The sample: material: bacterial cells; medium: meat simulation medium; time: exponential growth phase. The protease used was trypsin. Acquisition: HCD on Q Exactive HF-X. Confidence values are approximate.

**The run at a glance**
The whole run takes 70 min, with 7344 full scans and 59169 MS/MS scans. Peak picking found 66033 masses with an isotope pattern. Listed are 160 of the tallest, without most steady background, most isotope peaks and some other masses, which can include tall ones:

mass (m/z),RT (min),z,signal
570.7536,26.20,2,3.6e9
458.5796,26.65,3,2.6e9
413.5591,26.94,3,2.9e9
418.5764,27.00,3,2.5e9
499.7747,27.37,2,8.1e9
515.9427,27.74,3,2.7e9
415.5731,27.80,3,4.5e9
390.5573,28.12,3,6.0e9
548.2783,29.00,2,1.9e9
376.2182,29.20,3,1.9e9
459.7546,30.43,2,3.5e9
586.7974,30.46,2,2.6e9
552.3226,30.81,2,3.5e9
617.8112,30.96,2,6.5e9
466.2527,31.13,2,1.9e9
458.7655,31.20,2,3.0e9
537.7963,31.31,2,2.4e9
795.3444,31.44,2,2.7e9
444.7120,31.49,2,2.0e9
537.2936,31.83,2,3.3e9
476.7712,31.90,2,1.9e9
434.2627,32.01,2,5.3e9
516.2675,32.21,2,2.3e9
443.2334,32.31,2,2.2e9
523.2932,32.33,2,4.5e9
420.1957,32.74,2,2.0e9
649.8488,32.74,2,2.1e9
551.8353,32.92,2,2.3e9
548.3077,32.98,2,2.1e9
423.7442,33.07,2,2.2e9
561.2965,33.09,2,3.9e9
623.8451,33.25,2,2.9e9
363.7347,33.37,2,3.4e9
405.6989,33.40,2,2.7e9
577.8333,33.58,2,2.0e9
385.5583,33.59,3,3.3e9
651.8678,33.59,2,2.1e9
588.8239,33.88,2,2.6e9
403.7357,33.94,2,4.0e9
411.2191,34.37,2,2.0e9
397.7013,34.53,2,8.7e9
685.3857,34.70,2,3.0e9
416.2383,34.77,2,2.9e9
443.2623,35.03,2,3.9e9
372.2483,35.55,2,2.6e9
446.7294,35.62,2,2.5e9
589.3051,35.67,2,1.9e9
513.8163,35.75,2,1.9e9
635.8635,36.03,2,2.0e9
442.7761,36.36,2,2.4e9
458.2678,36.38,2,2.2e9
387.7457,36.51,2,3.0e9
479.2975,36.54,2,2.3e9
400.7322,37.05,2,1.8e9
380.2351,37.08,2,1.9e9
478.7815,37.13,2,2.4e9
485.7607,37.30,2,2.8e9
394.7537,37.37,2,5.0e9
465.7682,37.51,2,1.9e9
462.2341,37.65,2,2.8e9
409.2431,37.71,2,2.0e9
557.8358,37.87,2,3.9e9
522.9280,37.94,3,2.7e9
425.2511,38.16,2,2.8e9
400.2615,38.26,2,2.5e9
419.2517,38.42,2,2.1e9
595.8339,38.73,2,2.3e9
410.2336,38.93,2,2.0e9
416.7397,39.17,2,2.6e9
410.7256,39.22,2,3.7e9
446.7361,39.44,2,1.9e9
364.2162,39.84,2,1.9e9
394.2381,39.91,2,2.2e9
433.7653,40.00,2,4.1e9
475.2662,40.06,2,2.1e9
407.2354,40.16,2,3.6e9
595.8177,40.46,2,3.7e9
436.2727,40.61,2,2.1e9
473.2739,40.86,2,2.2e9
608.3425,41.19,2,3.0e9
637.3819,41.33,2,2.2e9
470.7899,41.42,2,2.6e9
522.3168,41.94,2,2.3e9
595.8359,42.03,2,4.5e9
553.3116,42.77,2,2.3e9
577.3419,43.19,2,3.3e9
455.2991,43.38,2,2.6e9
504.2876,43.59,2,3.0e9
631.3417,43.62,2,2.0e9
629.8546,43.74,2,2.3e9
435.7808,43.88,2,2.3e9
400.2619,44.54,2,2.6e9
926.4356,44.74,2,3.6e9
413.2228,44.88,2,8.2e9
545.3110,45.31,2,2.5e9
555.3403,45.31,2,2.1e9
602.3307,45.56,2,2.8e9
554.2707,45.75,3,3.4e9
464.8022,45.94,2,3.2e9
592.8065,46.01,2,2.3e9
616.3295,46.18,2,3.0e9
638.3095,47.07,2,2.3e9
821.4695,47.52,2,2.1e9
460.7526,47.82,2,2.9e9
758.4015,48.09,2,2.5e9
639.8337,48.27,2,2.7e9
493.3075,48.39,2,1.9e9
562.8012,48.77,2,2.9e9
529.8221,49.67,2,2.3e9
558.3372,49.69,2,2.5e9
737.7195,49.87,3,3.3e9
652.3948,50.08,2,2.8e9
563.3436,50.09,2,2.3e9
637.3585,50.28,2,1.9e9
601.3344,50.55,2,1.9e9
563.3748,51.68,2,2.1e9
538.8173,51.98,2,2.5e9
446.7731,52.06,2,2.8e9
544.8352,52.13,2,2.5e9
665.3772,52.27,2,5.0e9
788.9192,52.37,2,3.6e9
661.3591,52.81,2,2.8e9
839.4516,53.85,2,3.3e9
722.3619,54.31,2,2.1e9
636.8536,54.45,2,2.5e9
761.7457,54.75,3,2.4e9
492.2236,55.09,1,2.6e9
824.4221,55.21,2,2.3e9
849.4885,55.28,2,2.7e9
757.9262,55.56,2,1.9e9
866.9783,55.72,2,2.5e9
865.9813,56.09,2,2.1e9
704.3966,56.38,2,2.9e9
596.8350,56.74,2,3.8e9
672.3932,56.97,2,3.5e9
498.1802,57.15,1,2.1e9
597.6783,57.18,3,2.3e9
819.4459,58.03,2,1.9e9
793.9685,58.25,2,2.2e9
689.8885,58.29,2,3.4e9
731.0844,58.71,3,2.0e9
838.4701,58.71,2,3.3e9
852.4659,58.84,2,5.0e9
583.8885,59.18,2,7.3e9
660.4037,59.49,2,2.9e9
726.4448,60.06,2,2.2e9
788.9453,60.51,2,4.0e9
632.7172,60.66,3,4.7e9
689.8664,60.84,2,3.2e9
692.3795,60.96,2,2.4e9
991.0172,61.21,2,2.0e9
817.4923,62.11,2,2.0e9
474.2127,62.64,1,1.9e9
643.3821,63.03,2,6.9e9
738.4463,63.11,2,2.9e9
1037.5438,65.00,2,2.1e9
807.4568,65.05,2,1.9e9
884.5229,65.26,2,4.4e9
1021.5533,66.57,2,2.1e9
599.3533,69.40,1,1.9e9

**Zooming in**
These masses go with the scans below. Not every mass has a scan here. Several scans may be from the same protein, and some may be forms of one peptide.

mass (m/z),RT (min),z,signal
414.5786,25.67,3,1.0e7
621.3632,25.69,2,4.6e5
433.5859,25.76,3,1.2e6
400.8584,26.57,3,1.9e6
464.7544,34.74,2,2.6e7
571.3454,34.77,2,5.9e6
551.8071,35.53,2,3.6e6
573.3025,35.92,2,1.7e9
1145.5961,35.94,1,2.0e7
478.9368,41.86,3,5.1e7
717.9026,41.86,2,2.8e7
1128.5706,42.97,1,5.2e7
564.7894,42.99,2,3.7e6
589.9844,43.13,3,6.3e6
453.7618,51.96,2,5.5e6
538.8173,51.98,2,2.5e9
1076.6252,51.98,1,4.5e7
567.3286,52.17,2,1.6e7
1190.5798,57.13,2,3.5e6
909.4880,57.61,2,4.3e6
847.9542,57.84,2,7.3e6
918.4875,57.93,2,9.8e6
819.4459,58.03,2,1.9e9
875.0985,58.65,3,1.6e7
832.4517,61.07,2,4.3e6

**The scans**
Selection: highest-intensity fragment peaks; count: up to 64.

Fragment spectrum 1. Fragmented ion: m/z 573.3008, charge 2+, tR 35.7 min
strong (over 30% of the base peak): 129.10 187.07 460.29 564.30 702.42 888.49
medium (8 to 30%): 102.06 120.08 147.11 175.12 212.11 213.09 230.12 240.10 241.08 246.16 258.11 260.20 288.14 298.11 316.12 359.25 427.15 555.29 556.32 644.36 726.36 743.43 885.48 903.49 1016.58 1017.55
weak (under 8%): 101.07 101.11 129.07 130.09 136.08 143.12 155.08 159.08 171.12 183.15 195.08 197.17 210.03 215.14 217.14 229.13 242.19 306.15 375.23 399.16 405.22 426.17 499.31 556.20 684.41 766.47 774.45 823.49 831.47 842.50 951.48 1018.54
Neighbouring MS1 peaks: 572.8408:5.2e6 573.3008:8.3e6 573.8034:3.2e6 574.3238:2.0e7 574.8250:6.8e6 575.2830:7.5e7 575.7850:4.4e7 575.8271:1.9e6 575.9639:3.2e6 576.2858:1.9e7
Possible sequences:
1. QEGEEITIAR (99%)
Explained peaks:
175.12,y1+
246.16,y2+
359.25,y3+
460.29,y4+
702.42,y6+
831.47,y7+
888.49,y8+
258.11,b2+
229.13,y2-NH3+
684.41,y6-H2O+
240.10,b2-H2O+
241.08,b2-NH3+
298.11,b3-NH3+
426.17,b4-H2O+
427.15,b4-NH3+
556.20,b5-NH3+
101.07,a1+
230.12,a2+
564.30,precursor-H2O++
159.08,int. EG-CO
187.07,int. EG
215.14,int. IT
316.12,int. EGE
102.06,imm(E)

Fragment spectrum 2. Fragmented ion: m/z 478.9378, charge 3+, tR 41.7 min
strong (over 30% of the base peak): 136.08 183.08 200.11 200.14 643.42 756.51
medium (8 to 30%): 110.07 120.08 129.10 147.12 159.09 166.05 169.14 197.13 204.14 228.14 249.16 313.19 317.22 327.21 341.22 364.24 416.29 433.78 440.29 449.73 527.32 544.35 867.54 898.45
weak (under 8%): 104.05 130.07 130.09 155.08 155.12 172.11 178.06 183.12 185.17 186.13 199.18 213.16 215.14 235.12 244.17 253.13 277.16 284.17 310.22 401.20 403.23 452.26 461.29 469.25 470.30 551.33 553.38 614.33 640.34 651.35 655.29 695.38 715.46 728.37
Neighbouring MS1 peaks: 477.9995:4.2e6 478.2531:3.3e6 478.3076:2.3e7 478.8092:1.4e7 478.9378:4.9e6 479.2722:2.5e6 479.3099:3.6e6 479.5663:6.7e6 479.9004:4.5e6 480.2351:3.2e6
Possible sequences:
1. NLPVIPHEYQPK (90%)
Explained peaks:
147.12,y1+
244.17,y2+
401.20,y6++
898.45,y7+
449.73,y7++
403.23,y10+++
228.14,b2+
129.10,y1-H2O+
130.09,y1-NH3+
200.14,a2+
110.07,imm(H)
136.08,imm(Y)
Likely co-fragmented peptide: AQLVQVIGK [z=2] - b2+ 200.11, y2+ 204.14, b3+ 313.19, y3+ 317.22, y4+ 416.29, y5+ 544.35, y6+ 643.42, y7+ 756.51

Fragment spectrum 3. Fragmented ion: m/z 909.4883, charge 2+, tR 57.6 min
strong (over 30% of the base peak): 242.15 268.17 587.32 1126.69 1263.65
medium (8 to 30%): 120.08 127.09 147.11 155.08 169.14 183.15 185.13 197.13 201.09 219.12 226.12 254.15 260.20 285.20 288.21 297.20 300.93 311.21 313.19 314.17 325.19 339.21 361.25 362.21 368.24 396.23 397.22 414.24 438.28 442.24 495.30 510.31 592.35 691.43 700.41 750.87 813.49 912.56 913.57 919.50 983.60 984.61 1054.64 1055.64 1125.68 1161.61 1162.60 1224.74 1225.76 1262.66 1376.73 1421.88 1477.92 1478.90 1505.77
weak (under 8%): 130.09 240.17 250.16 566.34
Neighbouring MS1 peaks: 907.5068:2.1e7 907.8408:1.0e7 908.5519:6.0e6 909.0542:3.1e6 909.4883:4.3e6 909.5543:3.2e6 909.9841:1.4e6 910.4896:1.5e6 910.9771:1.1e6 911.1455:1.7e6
Possible sequences:
1. GALAELTN[-17.0265]QFDSNLTIK (15%)
2. GALAELTNQFDSN[-17.0265]LTIK (15%)
3. GALAELTNQ[-17.0265]FDSNLTIK (10%)
Explained peaks for the first candidate:
147.11,y1+
260.20,y2+
361.25,y3+
1162.60,y10+
1263.65,y11+
1376.73,y12+
1505.77,y13+
242.15,b3+
313.19,b4+
442.24,b5+
130.09,y1-NH3+
919.50,y8-H2O+
285.20,a4+
414.24,a5+
120.08,imm(F)

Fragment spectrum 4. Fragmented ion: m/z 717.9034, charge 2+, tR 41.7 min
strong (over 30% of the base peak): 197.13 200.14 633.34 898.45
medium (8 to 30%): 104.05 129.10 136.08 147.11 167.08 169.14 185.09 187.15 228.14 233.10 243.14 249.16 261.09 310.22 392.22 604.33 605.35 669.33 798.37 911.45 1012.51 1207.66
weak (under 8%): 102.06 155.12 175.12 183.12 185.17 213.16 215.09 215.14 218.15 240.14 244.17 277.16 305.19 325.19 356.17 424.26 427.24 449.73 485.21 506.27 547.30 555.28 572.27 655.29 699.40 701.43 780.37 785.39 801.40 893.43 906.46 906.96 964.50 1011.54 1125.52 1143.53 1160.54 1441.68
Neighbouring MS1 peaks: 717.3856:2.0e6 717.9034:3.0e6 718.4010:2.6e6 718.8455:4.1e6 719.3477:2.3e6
The same neutral mass as scan 2, at another charge and at about the same time. The peaks in common include that scan's b2+, y1+, y2+, y7+ and y7++.
Possible sequences:
1. NLPVIPHEYQPK (99%)
Explained peaks:
147.11,y1+
244.17,y2+
801.40,y6+
898.45,y7+
449.73,y7++
1011.54,y8+
506.27,y8++
1207.66,y10+
604.33,y10++
228.14,b2+
325.19,b3+
424.26,b4+
129.10,y1-H2O+
547.30,y9-NH3++
200.14,a2+
310.22,int. LPV
655.29,int. PHEYQ
102.06,imm(E)
136.08,imm(Y)

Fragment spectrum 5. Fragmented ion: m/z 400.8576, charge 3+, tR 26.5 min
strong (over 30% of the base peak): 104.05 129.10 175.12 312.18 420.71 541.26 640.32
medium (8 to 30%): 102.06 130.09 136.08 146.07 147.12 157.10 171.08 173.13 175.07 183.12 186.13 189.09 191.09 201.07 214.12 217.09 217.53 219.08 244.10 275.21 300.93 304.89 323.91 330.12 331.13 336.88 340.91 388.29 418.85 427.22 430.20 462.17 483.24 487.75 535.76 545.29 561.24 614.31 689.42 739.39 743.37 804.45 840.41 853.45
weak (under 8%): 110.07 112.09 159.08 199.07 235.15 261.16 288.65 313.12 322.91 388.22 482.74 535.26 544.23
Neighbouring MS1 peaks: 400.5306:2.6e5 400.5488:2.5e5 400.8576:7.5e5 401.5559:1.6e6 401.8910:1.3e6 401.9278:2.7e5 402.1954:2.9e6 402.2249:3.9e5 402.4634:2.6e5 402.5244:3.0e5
Possible sequences:
1. MSENVVNDHR (99%)
Explained peaks:
175.12,y1+
312.18,y2+
541.26,y4+
640.32,y5+
739.39,y6+
853.45,y7+
427.22,y7++
535.26,y9++
219.08,b2+
462.17,b4+
561.24,b5+
482.74,y8-H2O++
483.24,y8-NH3++
201.07,b2-H2O+
330.12,b3-H2O+
191.09,a2+
331.13,int. SEN
430.20,int. SENV
102.06,imm(E)
104.05,imm(M)
110.07,imm(H)
112.09,imm(R-NH3)

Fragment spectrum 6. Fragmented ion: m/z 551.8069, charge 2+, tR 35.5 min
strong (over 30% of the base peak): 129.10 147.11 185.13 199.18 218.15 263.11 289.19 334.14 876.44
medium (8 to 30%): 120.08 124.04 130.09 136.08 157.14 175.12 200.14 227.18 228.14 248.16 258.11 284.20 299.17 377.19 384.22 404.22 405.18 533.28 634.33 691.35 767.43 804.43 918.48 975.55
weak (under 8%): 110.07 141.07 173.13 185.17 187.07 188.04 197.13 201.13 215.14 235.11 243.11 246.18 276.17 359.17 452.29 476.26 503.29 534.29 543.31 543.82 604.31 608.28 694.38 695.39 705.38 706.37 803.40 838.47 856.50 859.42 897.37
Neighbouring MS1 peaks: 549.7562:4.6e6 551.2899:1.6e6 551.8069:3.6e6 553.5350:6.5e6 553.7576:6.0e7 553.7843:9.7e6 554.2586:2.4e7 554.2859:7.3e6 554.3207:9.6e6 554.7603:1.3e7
Possible sequences:
1. LINQMEQVK (99%)
Explained peaks:
147.11,y1+
246.18,y2+
503.29,y4+
634.33,y5+
876.44,y7+
227.18,b2+
129.10,y1-H2O+
130.09,y1-NH3+
859.42,y7-NH3+
199.18,a2+

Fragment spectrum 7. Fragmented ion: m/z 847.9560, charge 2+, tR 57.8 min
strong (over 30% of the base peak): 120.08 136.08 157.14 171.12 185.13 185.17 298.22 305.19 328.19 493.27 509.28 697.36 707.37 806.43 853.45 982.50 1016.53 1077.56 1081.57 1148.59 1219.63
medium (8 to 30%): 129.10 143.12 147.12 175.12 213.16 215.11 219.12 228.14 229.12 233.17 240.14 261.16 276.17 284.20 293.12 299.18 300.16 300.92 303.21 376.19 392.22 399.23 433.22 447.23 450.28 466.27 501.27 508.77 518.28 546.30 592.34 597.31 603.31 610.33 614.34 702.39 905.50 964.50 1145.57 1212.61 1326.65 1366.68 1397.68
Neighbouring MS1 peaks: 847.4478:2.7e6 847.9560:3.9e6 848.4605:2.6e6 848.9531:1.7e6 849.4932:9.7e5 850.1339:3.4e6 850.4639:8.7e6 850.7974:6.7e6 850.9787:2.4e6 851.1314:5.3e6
Possible sequences: unidentified

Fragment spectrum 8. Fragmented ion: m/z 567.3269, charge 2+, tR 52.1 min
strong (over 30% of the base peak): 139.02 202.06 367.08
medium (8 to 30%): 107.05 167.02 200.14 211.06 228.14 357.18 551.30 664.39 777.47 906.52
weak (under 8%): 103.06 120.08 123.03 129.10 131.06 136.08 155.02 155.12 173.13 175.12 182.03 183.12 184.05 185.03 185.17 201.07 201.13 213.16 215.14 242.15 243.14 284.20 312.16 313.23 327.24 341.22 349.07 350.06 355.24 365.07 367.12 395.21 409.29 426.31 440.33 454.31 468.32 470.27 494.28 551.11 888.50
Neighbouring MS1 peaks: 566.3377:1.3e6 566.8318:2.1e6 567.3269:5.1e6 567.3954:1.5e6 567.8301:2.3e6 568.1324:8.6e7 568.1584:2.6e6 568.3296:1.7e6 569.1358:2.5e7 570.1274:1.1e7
Possible sequences:
1. [+57.0215]-GLELIGVGYR (70%)
Explained peaks:
175.12,y1+
395.21,y3+
494.28,y4+
551.30,y5+
664.39,y6+
777.47,y7+
906.52,y8+
228.14,b2+
357.18,b3+
470.27,b4+
888.50,y8-H2O+
200.14,a2+
284.20,int. LIG
136.08,imm(Y)

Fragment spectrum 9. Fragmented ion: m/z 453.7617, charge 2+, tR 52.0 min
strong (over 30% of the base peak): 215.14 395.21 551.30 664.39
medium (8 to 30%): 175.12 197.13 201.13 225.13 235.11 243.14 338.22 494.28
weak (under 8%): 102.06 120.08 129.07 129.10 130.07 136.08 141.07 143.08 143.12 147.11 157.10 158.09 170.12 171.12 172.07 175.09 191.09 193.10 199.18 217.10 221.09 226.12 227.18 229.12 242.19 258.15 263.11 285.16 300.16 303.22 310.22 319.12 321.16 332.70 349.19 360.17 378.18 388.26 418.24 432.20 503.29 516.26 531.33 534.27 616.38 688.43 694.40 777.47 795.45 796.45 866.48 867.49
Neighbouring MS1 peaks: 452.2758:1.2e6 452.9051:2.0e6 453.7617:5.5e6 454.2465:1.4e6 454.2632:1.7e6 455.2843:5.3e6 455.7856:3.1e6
Possible sequences:
1. ELIGVGYR (99%)
Explained peaks:
175.12,y1+
395.21,y3+
494.28,y4+
551.30,y5+
664.39,y6+
332.70,y6++
777.47,y7+
243.14,b2+
158.09,y1-NH3+
321.16,y2-NH3+
378.18,y3-NH3+
534.27,y5-NH3+
225.13,b2-H2O+
338.22,b3-H2O+
102.06,a1+
215.14,a2+
129.10,int. GV-CO
143.12,int. IG-CO
157.10,int. GV
171.12,int. IG
193.10,int. GY-CO
199.18,int. LI-CO
221.09,int. GY
227.18,int. LI
136.08,imm(Y)

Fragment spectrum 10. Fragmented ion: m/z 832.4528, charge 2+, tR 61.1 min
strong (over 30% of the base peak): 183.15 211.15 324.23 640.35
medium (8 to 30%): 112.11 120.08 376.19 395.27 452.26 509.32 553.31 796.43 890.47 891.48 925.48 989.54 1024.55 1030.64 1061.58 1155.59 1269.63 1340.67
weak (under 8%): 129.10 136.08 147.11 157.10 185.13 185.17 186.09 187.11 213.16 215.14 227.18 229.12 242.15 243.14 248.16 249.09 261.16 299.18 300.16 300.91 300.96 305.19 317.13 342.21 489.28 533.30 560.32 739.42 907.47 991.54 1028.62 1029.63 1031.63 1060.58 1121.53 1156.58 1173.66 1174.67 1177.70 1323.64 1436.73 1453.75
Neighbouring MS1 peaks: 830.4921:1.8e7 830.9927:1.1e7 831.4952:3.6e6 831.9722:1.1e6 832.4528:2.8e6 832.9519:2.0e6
Possible sequences:
1. [+26.0157]-ALIANMVEGVSTGFTK (90%)
Explained peaks:
147.11,y1+
248.16,y2+
452.26,y4+
553.31,y5+
796.43,y8+
1155.59,y11+
1269.63,y12+
1340.67,y13+
1453.75,y14+
211.15,b2+
324.23,b3+
395.27,b4+
509.32,b5+
640.35,b6+
739.42,b7+
925.48,b9+
1024.55,b10+
129.10,y1-H2O+
1323.64,y13-NH3+
1436.73,y14-NH3+
907.47,b9-H2O+
183.15,a2+
157.10,int. GV
185.13,int. IA
186.09,int. AN
187.11,int. VS
227.18,int. LI
229.12,int. VE
299.18,int. IAN
317.13,int. ANM
120.08,imm(F)

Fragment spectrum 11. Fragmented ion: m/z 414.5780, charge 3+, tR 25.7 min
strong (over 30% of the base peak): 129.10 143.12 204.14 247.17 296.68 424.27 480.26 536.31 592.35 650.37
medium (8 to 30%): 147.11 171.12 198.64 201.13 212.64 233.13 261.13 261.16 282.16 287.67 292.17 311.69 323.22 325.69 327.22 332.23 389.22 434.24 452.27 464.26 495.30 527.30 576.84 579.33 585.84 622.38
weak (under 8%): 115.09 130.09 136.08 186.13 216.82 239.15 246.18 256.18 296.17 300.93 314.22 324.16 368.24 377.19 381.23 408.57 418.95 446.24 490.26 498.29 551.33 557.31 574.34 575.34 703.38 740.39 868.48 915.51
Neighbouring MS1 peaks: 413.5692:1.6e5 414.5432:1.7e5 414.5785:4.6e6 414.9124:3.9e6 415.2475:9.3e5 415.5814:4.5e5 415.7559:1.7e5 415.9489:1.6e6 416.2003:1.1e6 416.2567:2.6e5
Possible sequences:
1. AVRPPEPYKGK (99%)
Explained peaks:
147.11,y1+
204.14,y2+
332.23,y3+
495.30,y4+
592.35,y5+
296.68,y5++
915.51,y8+
536.31,y9++
585.84,y10++
171.12,b2+
327.22,b3+
424.27,b4+
212.64,b4++
261.16,b5++
650.37,b6+
325.69,b6++
129.10,y1-H2O+
130.09,y1-NH3+
186.13,y2-H2O+
314.22,y3-H2O+
703.38,y6-H2O+
527.30,y9-H2O++
576.84,y10-H2O++
143.12,a2+
622.38,a6+
233.13,int. PY-CO
256.18,int. VR
261.13,int. PY
292.17,int. YK
324.16,int. PPE
389.22,int. PYK
446.24,int. PYKG
480.26,int. RPPE
136.08,imm(Y)

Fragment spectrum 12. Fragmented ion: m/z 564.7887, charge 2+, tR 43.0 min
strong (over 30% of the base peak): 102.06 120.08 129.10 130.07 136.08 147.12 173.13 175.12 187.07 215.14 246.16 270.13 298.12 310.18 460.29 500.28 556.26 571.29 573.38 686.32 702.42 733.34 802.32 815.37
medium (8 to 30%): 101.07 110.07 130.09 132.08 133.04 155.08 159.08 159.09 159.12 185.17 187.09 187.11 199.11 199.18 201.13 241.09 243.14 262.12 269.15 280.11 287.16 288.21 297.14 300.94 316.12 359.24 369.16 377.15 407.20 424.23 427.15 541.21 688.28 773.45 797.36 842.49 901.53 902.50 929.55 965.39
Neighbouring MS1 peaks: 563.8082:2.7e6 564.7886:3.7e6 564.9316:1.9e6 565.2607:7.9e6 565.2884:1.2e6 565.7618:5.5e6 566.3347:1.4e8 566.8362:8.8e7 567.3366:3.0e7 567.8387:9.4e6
Relative to scan 1, this peptide measures about 17.02 Da lighter. Recurring here: that scan's y1+, y2+, y3+, y4+ and y6+. Shifted by that mass: scan 1's b2+ to 241.09.
Possible sequences:
1. [-17.0265]-QEGEEITIAR (99%)
Explained peaks:
175.12,y1+
246.16,y2+
359.24,y3+
460.29,y4+
573.38,y5+
702.42,y6+
241.09,b2+
427.15,b4+
101.07,imm(Q)
102.06,imm(E)
Likely co-fragmented peptide: QWEDFNYK [z=2] - y1+ 147.12, y2+ 310.18, y3+ 424.23, y4+ 571.29, y5+ 686.32, y6+ 815.37

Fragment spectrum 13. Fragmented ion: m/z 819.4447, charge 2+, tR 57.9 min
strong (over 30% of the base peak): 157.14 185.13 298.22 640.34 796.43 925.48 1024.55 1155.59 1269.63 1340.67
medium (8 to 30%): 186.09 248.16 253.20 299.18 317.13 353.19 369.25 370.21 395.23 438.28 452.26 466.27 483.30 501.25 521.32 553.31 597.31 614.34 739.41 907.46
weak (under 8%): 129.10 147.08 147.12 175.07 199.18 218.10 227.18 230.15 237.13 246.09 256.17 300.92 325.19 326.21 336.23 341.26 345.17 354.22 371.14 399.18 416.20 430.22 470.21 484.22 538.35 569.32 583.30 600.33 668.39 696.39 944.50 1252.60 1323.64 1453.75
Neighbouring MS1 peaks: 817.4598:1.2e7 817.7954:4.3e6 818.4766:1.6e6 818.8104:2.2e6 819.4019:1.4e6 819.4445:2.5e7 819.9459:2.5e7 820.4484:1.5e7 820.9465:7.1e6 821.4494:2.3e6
Relative to scan 10, the neutral mass is about 26.02 Da lighter. Recurring here: that scan's y2+, y4+, y5+, y8+, y11+, y12+, y13+ and y14+. Moved by the same mass: scan 10's b2+ to 185.13, b3+ to 298.22, b4+ to 369.25, b5+ to 483.30, b6+ to 614.34.
Possible sequences:
1. ALIANMVEGVSTGFTK (99%)
Explained peaks:
147.12,y1+
248.16,y2+
395.23,y3+
452.26,y4+
553.31,y5+
640.34,y6+
739.41,y7+
796.43,y8+
925.48,y9+
1024.55,y10+
1155.59,y11+
1269.63,y12+
1340.67,y13+
1453.75,y14+
185.13,b2+
298.22,b3+
369.25,b4+
483.30,b5+
614.34,b6+
129.10,y1-H2O+
230.15,y2-H2O+
907.46,y9-H2O+
1252.60,y12-NH3+
1323.64,y13-NH3+
466.27,b5-NH3+
597.31,b6-NH3+
696.39,b7-NH3+
157.14,a2+
341.26,a4+
186.09,int. AN
199.18,int. LI-CO
218.10,int. NM-CO
227.18,int. LI
246.09,int. NM
299.18,int. IAN
317.13,int. ANM
345.17,int. NMV
416.20,int. ANMV
430.22,int. IANM

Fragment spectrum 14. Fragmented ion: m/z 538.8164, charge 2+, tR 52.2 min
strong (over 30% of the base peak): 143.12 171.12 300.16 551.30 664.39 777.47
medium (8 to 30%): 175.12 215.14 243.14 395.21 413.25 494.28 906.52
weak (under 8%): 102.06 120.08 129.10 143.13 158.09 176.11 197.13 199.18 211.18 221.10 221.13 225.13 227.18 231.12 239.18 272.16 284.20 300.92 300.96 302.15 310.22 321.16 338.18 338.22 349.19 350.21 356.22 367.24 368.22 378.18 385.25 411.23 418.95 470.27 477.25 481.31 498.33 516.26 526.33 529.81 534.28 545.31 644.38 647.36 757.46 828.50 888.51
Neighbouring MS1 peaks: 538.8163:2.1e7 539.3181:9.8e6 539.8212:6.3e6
Relative to scan 9, the neutral mass is about 170.11 Da heavier. The two peak together, so the shorter may have broken off the longer in the ion source. Shared peaks include scan 9's y1+, y3+, y4+, y5+, y6+ and y7+. Shifted by that mass: that scan's b2+ to 413.25 (b4+ here).
Possible sequences:
1. GLELIGVGYR (99%)
Explained peaks:
175.12,y1+
395.21,y3+
494.28,y4+
551.30,y5+
664.39,y6+
777.47,y7+
906.52,y8+
171.12,b2+
300.16,b3+
413.25,b4+
526.33,b5+
158.09,y1-NH3+
321.16,y2-NH3+
378.18,y3-NH3+
477.25,y4-NH3+
534.28,y5-NH3+
647.36,y6-NH3+
888.51,y8-H2O+
143.12,a2+
272.16,a3+
385.25,a4+
498.33,a5+
529.81,precursor-H2O++
199.18,int. LI-CO
215.14,int. LE-CO
221.10,int. GY
225.13,int. LE-H2O
227.18,int. LI
243.14,int. LE
284.20,int. LIG
356.22,int. LEL
102.06,imm(E)

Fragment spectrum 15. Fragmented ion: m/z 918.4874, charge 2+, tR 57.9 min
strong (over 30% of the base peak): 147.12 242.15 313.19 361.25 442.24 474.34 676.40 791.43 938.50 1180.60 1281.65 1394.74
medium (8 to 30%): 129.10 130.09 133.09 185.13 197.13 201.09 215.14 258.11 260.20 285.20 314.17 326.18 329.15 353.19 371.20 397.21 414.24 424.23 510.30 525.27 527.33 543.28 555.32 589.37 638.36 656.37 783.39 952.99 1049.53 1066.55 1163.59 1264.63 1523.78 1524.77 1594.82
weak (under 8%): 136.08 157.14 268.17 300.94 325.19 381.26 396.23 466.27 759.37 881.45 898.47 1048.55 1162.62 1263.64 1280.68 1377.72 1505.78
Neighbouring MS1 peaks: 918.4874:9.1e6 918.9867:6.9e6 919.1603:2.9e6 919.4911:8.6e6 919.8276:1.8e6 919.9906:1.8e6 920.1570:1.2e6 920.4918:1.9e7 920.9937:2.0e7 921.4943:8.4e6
Possible sequences:
1. GALAELTNQFDSN[+0.9840]LTIK (99%)
Explained peaks:
147.12,y1+
260.20,y2+
361.25,y3+
474.34,y4+
589.37,y5+
676.40,y6+
791.43,y7+
938.50,y8+
1066.55,y9+
1180.60,y10+
1281.65,y11+
1394.74,y12+
1523.78,y13+
1594.82,y14+
242.15,b3+
313.19,b4+
442.24,b5+
555.32,b6+
656.37,b7+
898.47,b9+
129.10,y1-H2O+
130.09,y1-NH3+
1048.55,y9-H2O+
1049.53,y9-NH3+
525.27,y9-NH3++
1263.64,y11-H2O+
1264.63,y11-NH3+
1377.72,y12-NH3+
1505.78,y13-H2O+
424.23,b5-H2O+
638.36,b7-H2O+
881.45,b9-NH3+
285.20,a4+
414.24,a5+
527.33,a6+
157.14,int. AL-CO
185.13,int. AL
197.13,int. LT-H2O
201.09,int. AE
215.14,int. LT
314.17,int. LAE

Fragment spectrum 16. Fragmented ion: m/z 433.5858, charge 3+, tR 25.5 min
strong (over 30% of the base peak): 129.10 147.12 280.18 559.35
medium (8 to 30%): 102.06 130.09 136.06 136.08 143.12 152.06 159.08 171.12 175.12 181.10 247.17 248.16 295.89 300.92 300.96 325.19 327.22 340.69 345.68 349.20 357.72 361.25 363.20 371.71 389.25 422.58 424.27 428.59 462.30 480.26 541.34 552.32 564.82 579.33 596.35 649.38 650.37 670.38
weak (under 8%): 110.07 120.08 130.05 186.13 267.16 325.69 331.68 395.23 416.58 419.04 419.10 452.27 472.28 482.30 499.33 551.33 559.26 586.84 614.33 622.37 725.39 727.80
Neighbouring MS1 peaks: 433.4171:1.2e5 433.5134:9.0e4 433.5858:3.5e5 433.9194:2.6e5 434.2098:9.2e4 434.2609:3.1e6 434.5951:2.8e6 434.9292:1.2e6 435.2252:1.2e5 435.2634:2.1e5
Relative to scan 11, this peptide measures about 57.02 Da heavier. Shared peaks include scan 11's b2+, b3+, b4+, b6+, b6++ and y1+. Moved by the same mass, divided by the ion's charge: scan 11's y3+ to 389.25, y4+ to 552.32, y5+ to 649.38, y5++ to 325.19, y9++ to 564.82.
Possible sequences:
1. AVRPPEPYK[+57.0215]GK (75%)
Explained peaks:
147.12,y1+
389.25,y3+
552.32,y4+
649.38,y5+
325.19,y5++
564.82,y9++
171.12,b2+
327.22,b3+
424.27,b4+
650.37,b6+
325.69,b6++
129.10,y1-H2O+
130.09,y1-NH3+
186.13,y2-H2O+
143.12,a2+
622.37,a6+
480.26,int. RPPE
102.06,imm(E)
136.08,imm(Y)

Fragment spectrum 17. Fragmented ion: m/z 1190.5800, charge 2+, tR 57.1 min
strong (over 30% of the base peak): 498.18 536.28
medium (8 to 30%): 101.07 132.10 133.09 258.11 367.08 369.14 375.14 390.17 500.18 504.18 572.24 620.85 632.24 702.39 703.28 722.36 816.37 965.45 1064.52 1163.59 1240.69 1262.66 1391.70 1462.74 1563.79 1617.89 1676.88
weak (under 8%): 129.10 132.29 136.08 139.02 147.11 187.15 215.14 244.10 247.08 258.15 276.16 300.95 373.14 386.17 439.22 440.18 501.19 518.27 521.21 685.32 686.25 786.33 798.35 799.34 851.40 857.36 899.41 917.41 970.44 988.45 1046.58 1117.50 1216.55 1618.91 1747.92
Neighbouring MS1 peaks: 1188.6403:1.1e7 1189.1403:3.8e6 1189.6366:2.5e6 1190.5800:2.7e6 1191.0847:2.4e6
Possible sequences:
1. MDQEQALTAEVVVNEWPYEK isolated at M+1 (99%)
Explained peaks:
147.11,y1+
276.16,y2+
439.22,y3+
536.28,y4+
722.36,y5+
851.40,y6+
965.45,y7+
1064.52,y8+
1163.59,y9+
1262.66,y10+
1391.70,y11+
1462.74,y12+
1563.79,y13+
1676.88,y14+
1747.92,y15+
247.08,b2+
375.14,b3+
504.18,b4+
632.24,b5+
703.28,b6+
816.37,b7+
917.41,b8+
988.45,b9+
1117.50,b10+
129.10,y1-H2O+
258.15,y2-H2O+
518.27,y4-H2O+
798.35,b7-H2O+
799.34,b7-NH3+
899.41,b8-H2O+
970.44,b9-H2O+
187.15,int. LT-CO
215.14,int. LT
244.10,int. DQ
258.11,int. QE
373.14,int. DQE
386.17,int. QEQ
390.17,int. PYE
101.07,imm(Q)
136.08,imm(Y)

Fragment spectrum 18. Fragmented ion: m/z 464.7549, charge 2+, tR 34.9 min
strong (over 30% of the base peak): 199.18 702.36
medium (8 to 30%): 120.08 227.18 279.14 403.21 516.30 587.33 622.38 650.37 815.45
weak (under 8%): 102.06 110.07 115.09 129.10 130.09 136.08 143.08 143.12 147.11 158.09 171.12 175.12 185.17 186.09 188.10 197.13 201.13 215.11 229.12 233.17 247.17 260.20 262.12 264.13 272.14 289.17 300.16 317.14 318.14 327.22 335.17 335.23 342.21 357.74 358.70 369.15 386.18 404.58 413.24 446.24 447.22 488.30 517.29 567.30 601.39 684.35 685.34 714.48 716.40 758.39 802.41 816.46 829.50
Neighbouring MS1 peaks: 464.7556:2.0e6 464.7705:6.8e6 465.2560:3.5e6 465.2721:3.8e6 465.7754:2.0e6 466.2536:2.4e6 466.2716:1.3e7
Possible sequences: no confident match

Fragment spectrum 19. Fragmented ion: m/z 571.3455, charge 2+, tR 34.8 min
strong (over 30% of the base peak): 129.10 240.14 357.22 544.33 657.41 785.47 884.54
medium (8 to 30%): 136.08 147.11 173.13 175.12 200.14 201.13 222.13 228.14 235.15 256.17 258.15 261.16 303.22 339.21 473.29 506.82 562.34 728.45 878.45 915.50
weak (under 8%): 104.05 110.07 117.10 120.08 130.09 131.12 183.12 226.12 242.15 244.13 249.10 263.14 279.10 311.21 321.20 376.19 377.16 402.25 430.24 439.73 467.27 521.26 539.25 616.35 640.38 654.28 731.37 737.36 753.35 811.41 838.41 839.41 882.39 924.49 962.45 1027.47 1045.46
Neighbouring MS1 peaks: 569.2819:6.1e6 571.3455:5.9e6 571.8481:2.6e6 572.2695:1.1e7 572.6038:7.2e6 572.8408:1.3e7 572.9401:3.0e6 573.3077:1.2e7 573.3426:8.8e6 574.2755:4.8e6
Possible sequences:
1. EKVGALAANIR (99%)
Explained peaks:
175.12,y1+
402.25,y3+
473.29,y4+
544.33,y5+
657.41,y6+
728.45,y7+
785.47,y8+
884.54,y9+
506.82,y10++
258.15,b2+
357.22,b3+
240.14,b2-H2O+
339.21,b3-H2O+
467.27,b5-H2O+
562.34,precursor-H2O++
200.14,int. NI-CO
228.14,int. NI
256.17,int. ALA
Likely co-fragmented peptide: IQQHYYEVDYDNK [z=3] - y1+ 147.11, b2+ 242.15, y2+ 261.16, y3+ 376.19, y4+ 539.25, y5+ 654.28, y6+ 753.35, b7+ 962.45, y8+ 1045.46

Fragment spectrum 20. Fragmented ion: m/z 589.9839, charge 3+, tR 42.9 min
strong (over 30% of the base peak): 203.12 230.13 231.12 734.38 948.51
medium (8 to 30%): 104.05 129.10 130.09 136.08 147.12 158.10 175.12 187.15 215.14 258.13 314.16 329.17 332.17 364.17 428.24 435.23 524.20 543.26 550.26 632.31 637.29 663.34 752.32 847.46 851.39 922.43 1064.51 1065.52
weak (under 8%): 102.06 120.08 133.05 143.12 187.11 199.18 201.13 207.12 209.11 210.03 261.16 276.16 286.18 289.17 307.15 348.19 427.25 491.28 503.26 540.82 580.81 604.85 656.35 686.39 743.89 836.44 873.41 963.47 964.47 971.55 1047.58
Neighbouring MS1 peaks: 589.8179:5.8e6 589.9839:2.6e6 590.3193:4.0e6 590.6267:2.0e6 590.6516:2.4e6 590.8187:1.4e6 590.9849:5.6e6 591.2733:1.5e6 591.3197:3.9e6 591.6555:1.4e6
Possible sequences: no confident match

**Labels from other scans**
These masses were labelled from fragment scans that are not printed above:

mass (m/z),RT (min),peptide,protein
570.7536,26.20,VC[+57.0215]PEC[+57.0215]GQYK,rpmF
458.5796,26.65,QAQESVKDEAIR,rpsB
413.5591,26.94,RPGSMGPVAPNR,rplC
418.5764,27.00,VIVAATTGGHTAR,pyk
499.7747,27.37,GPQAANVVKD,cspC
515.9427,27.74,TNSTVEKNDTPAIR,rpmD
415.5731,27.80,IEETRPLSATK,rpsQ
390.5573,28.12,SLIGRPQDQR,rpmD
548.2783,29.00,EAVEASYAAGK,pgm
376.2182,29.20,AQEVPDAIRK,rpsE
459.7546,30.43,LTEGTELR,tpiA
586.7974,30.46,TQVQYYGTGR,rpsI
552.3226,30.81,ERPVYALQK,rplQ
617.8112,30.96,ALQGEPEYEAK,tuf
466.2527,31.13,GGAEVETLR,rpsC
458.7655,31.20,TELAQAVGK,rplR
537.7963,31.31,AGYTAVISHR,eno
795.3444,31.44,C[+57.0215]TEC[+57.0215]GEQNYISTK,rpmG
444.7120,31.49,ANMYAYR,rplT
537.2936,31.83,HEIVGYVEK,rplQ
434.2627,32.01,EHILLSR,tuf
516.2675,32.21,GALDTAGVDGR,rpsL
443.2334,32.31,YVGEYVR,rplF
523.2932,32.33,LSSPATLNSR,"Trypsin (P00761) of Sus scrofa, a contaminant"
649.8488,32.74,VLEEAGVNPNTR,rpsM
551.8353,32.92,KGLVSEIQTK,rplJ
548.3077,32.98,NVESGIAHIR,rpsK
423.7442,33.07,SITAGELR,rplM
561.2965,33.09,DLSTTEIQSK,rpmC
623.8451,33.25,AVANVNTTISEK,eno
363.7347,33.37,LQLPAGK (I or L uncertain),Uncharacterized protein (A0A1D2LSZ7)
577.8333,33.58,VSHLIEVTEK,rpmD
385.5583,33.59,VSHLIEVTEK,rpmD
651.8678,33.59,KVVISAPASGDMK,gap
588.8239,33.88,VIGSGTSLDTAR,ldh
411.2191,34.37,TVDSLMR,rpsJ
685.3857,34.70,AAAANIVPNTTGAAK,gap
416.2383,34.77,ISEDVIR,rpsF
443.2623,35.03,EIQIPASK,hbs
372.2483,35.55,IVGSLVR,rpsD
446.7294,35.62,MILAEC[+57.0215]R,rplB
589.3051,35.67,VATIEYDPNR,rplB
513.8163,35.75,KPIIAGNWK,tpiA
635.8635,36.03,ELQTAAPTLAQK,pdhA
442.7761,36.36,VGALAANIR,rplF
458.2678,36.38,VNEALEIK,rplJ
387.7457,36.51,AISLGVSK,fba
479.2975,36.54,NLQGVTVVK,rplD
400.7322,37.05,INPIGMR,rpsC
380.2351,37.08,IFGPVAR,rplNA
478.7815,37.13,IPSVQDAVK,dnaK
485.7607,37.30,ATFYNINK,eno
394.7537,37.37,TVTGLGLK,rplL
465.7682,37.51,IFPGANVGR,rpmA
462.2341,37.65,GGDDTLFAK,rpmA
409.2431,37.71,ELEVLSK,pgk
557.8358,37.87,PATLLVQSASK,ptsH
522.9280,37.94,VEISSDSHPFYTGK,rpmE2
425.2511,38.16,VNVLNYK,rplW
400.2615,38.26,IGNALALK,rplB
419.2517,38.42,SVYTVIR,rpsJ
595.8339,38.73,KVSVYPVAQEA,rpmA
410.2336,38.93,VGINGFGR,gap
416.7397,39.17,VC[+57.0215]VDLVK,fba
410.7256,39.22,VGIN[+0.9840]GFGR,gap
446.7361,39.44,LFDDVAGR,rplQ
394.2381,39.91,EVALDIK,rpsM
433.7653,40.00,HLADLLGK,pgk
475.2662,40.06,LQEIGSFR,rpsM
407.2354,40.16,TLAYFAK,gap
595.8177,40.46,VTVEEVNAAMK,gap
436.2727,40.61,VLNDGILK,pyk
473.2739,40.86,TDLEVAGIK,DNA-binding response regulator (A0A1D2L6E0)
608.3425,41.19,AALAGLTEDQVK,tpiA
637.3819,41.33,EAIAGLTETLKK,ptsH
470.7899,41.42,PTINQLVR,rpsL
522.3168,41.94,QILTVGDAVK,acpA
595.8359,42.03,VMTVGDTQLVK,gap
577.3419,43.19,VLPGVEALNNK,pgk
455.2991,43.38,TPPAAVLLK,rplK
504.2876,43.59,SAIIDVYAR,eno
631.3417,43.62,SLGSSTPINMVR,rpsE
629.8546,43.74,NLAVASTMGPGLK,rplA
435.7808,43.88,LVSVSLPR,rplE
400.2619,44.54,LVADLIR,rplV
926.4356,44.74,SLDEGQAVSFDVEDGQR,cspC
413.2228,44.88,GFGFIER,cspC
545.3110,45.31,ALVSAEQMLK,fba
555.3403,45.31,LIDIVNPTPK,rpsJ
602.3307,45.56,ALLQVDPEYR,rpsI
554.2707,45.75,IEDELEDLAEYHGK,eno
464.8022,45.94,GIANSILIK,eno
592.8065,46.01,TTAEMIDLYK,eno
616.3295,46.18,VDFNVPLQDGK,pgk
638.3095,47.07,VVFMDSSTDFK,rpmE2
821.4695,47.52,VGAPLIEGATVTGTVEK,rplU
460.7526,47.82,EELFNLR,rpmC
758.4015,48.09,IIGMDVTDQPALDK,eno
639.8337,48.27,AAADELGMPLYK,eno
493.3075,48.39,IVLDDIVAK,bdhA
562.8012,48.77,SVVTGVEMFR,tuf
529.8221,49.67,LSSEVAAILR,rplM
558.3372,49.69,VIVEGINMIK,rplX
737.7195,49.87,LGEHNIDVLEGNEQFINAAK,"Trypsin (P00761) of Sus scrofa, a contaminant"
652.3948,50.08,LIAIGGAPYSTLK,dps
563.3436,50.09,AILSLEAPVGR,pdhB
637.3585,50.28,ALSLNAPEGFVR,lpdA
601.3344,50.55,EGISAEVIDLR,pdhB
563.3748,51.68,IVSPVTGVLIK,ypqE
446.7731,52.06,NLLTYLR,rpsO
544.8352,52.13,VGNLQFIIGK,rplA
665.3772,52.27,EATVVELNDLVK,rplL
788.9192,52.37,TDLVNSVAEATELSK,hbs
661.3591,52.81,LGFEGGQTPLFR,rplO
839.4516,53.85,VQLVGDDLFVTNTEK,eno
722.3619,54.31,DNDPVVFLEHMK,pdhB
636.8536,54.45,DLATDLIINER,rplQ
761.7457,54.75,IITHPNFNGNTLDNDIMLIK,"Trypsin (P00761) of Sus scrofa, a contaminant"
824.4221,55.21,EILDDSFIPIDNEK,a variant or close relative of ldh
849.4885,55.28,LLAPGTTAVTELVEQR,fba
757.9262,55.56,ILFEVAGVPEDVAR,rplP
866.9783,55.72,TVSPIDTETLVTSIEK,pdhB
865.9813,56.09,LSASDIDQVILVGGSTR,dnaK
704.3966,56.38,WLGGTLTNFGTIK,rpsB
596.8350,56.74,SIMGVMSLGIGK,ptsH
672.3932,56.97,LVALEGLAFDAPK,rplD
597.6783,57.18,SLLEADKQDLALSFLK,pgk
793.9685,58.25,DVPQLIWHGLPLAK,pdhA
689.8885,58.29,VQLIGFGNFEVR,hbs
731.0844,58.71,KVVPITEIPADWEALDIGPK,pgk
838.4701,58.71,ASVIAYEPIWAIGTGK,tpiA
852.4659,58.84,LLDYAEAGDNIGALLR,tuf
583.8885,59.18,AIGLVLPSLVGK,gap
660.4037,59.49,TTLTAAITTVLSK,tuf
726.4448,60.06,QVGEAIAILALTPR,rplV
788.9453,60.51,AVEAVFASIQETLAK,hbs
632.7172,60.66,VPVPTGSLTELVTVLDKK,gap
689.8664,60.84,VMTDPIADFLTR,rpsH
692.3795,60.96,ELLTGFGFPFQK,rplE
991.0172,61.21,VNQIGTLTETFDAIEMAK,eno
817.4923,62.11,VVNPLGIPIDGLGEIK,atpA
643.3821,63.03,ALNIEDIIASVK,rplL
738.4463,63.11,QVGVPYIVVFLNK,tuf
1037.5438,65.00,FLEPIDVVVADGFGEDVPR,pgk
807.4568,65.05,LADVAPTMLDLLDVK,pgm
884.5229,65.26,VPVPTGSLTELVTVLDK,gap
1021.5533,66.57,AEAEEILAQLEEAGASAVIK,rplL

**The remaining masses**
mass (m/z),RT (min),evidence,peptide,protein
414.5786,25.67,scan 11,AVRPPEPYKGK,rplF
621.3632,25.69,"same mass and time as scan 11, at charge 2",AVRPPEPYKGK,rplF
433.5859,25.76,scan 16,AVRPPEPYK[+57.0215]GK (uncertain),"rplF, if the peptide is right"
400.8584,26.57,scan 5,MSENVVNDHR,trpE
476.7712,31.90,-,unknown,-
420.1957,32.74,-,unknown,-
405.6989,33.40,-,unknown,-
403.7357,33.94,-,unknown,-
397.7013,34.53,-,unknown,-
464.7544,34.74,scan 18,unknown,-
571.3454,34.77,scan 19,EKVGALAANIR,rplF
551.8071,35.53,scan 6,LINQMEQVK,trpE
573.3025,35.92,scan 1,QEGEEITIAR,rplF
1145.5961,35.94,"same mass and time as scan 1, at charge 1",QEGEEITIAR,rplF
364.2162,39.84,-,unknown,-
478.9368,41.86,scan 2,NLPVIPHEYQPK,rsmH
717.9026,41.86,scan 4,NLPVIPHEYQPK,rsmH
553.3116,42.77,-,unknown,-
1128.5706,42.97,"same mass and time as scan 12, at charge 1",[-17.0265]-QEGEEITIAR,rplF
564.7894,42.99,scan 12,[-17.0265]-QEGEEITIAR,rplF
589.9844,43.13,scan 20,unknown,-
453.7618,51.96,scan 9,ELIGVGYR,rplF
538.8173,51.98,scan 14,GLELIGVGYR,rplF
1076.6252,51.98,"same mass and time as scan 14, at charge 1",GLELIGVGYR,rplF
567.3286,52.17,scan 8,[+57.0215]-GLELIGVGYR (uncertain),"rplF, if the peptide is right"
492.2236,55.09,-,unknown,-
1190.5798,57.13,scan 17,MDQEQALTAEVVVNEWPYEK isolated at M+1,rsmH
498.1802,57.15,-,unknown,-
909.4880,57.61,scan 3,GALAELTN[-17.0265]QFDSNLTIK (only a guess),"rplF, if the peptide is right"
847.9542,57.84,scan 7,unknown,-
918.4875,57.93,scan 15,GALAELTNQFDSN[+0.9840]LTIK,rplF
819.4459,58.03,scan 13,ALIANMVEGVSTGFTK,rplF
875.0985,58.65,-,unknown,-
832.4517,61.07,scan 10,[+26.0157]-ALIANMVEGVSTGFTK,rplF
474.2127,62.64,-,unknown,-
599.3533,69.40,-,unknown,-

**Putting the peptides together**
- Scans 1, 9, 10, 11, 12, 13, 14, 15 and 19: 7 peptides of Large ribosomal subunit protein uL6 (rplF, A0A1D2LJB4). These scans cover residues 29-55, 71-96 and 140-161 of its 179 residues. Scans 3, 8 and 16 may belong here too.
- Scans 2, 4 and 17: 2 peptides of Ribosomal RNA small subunit methyltransferase H (rsmH, A0A1D2KU25). These scans cover residues 127-146 and 266-277 of its 311 residues.
- Scans 5 and 6: 2 peptides of Anthranilate synthase component 1 (trpE, A0A1D2L6I9). These scans cover residues 79-88 and 369-377 of its 449 residues.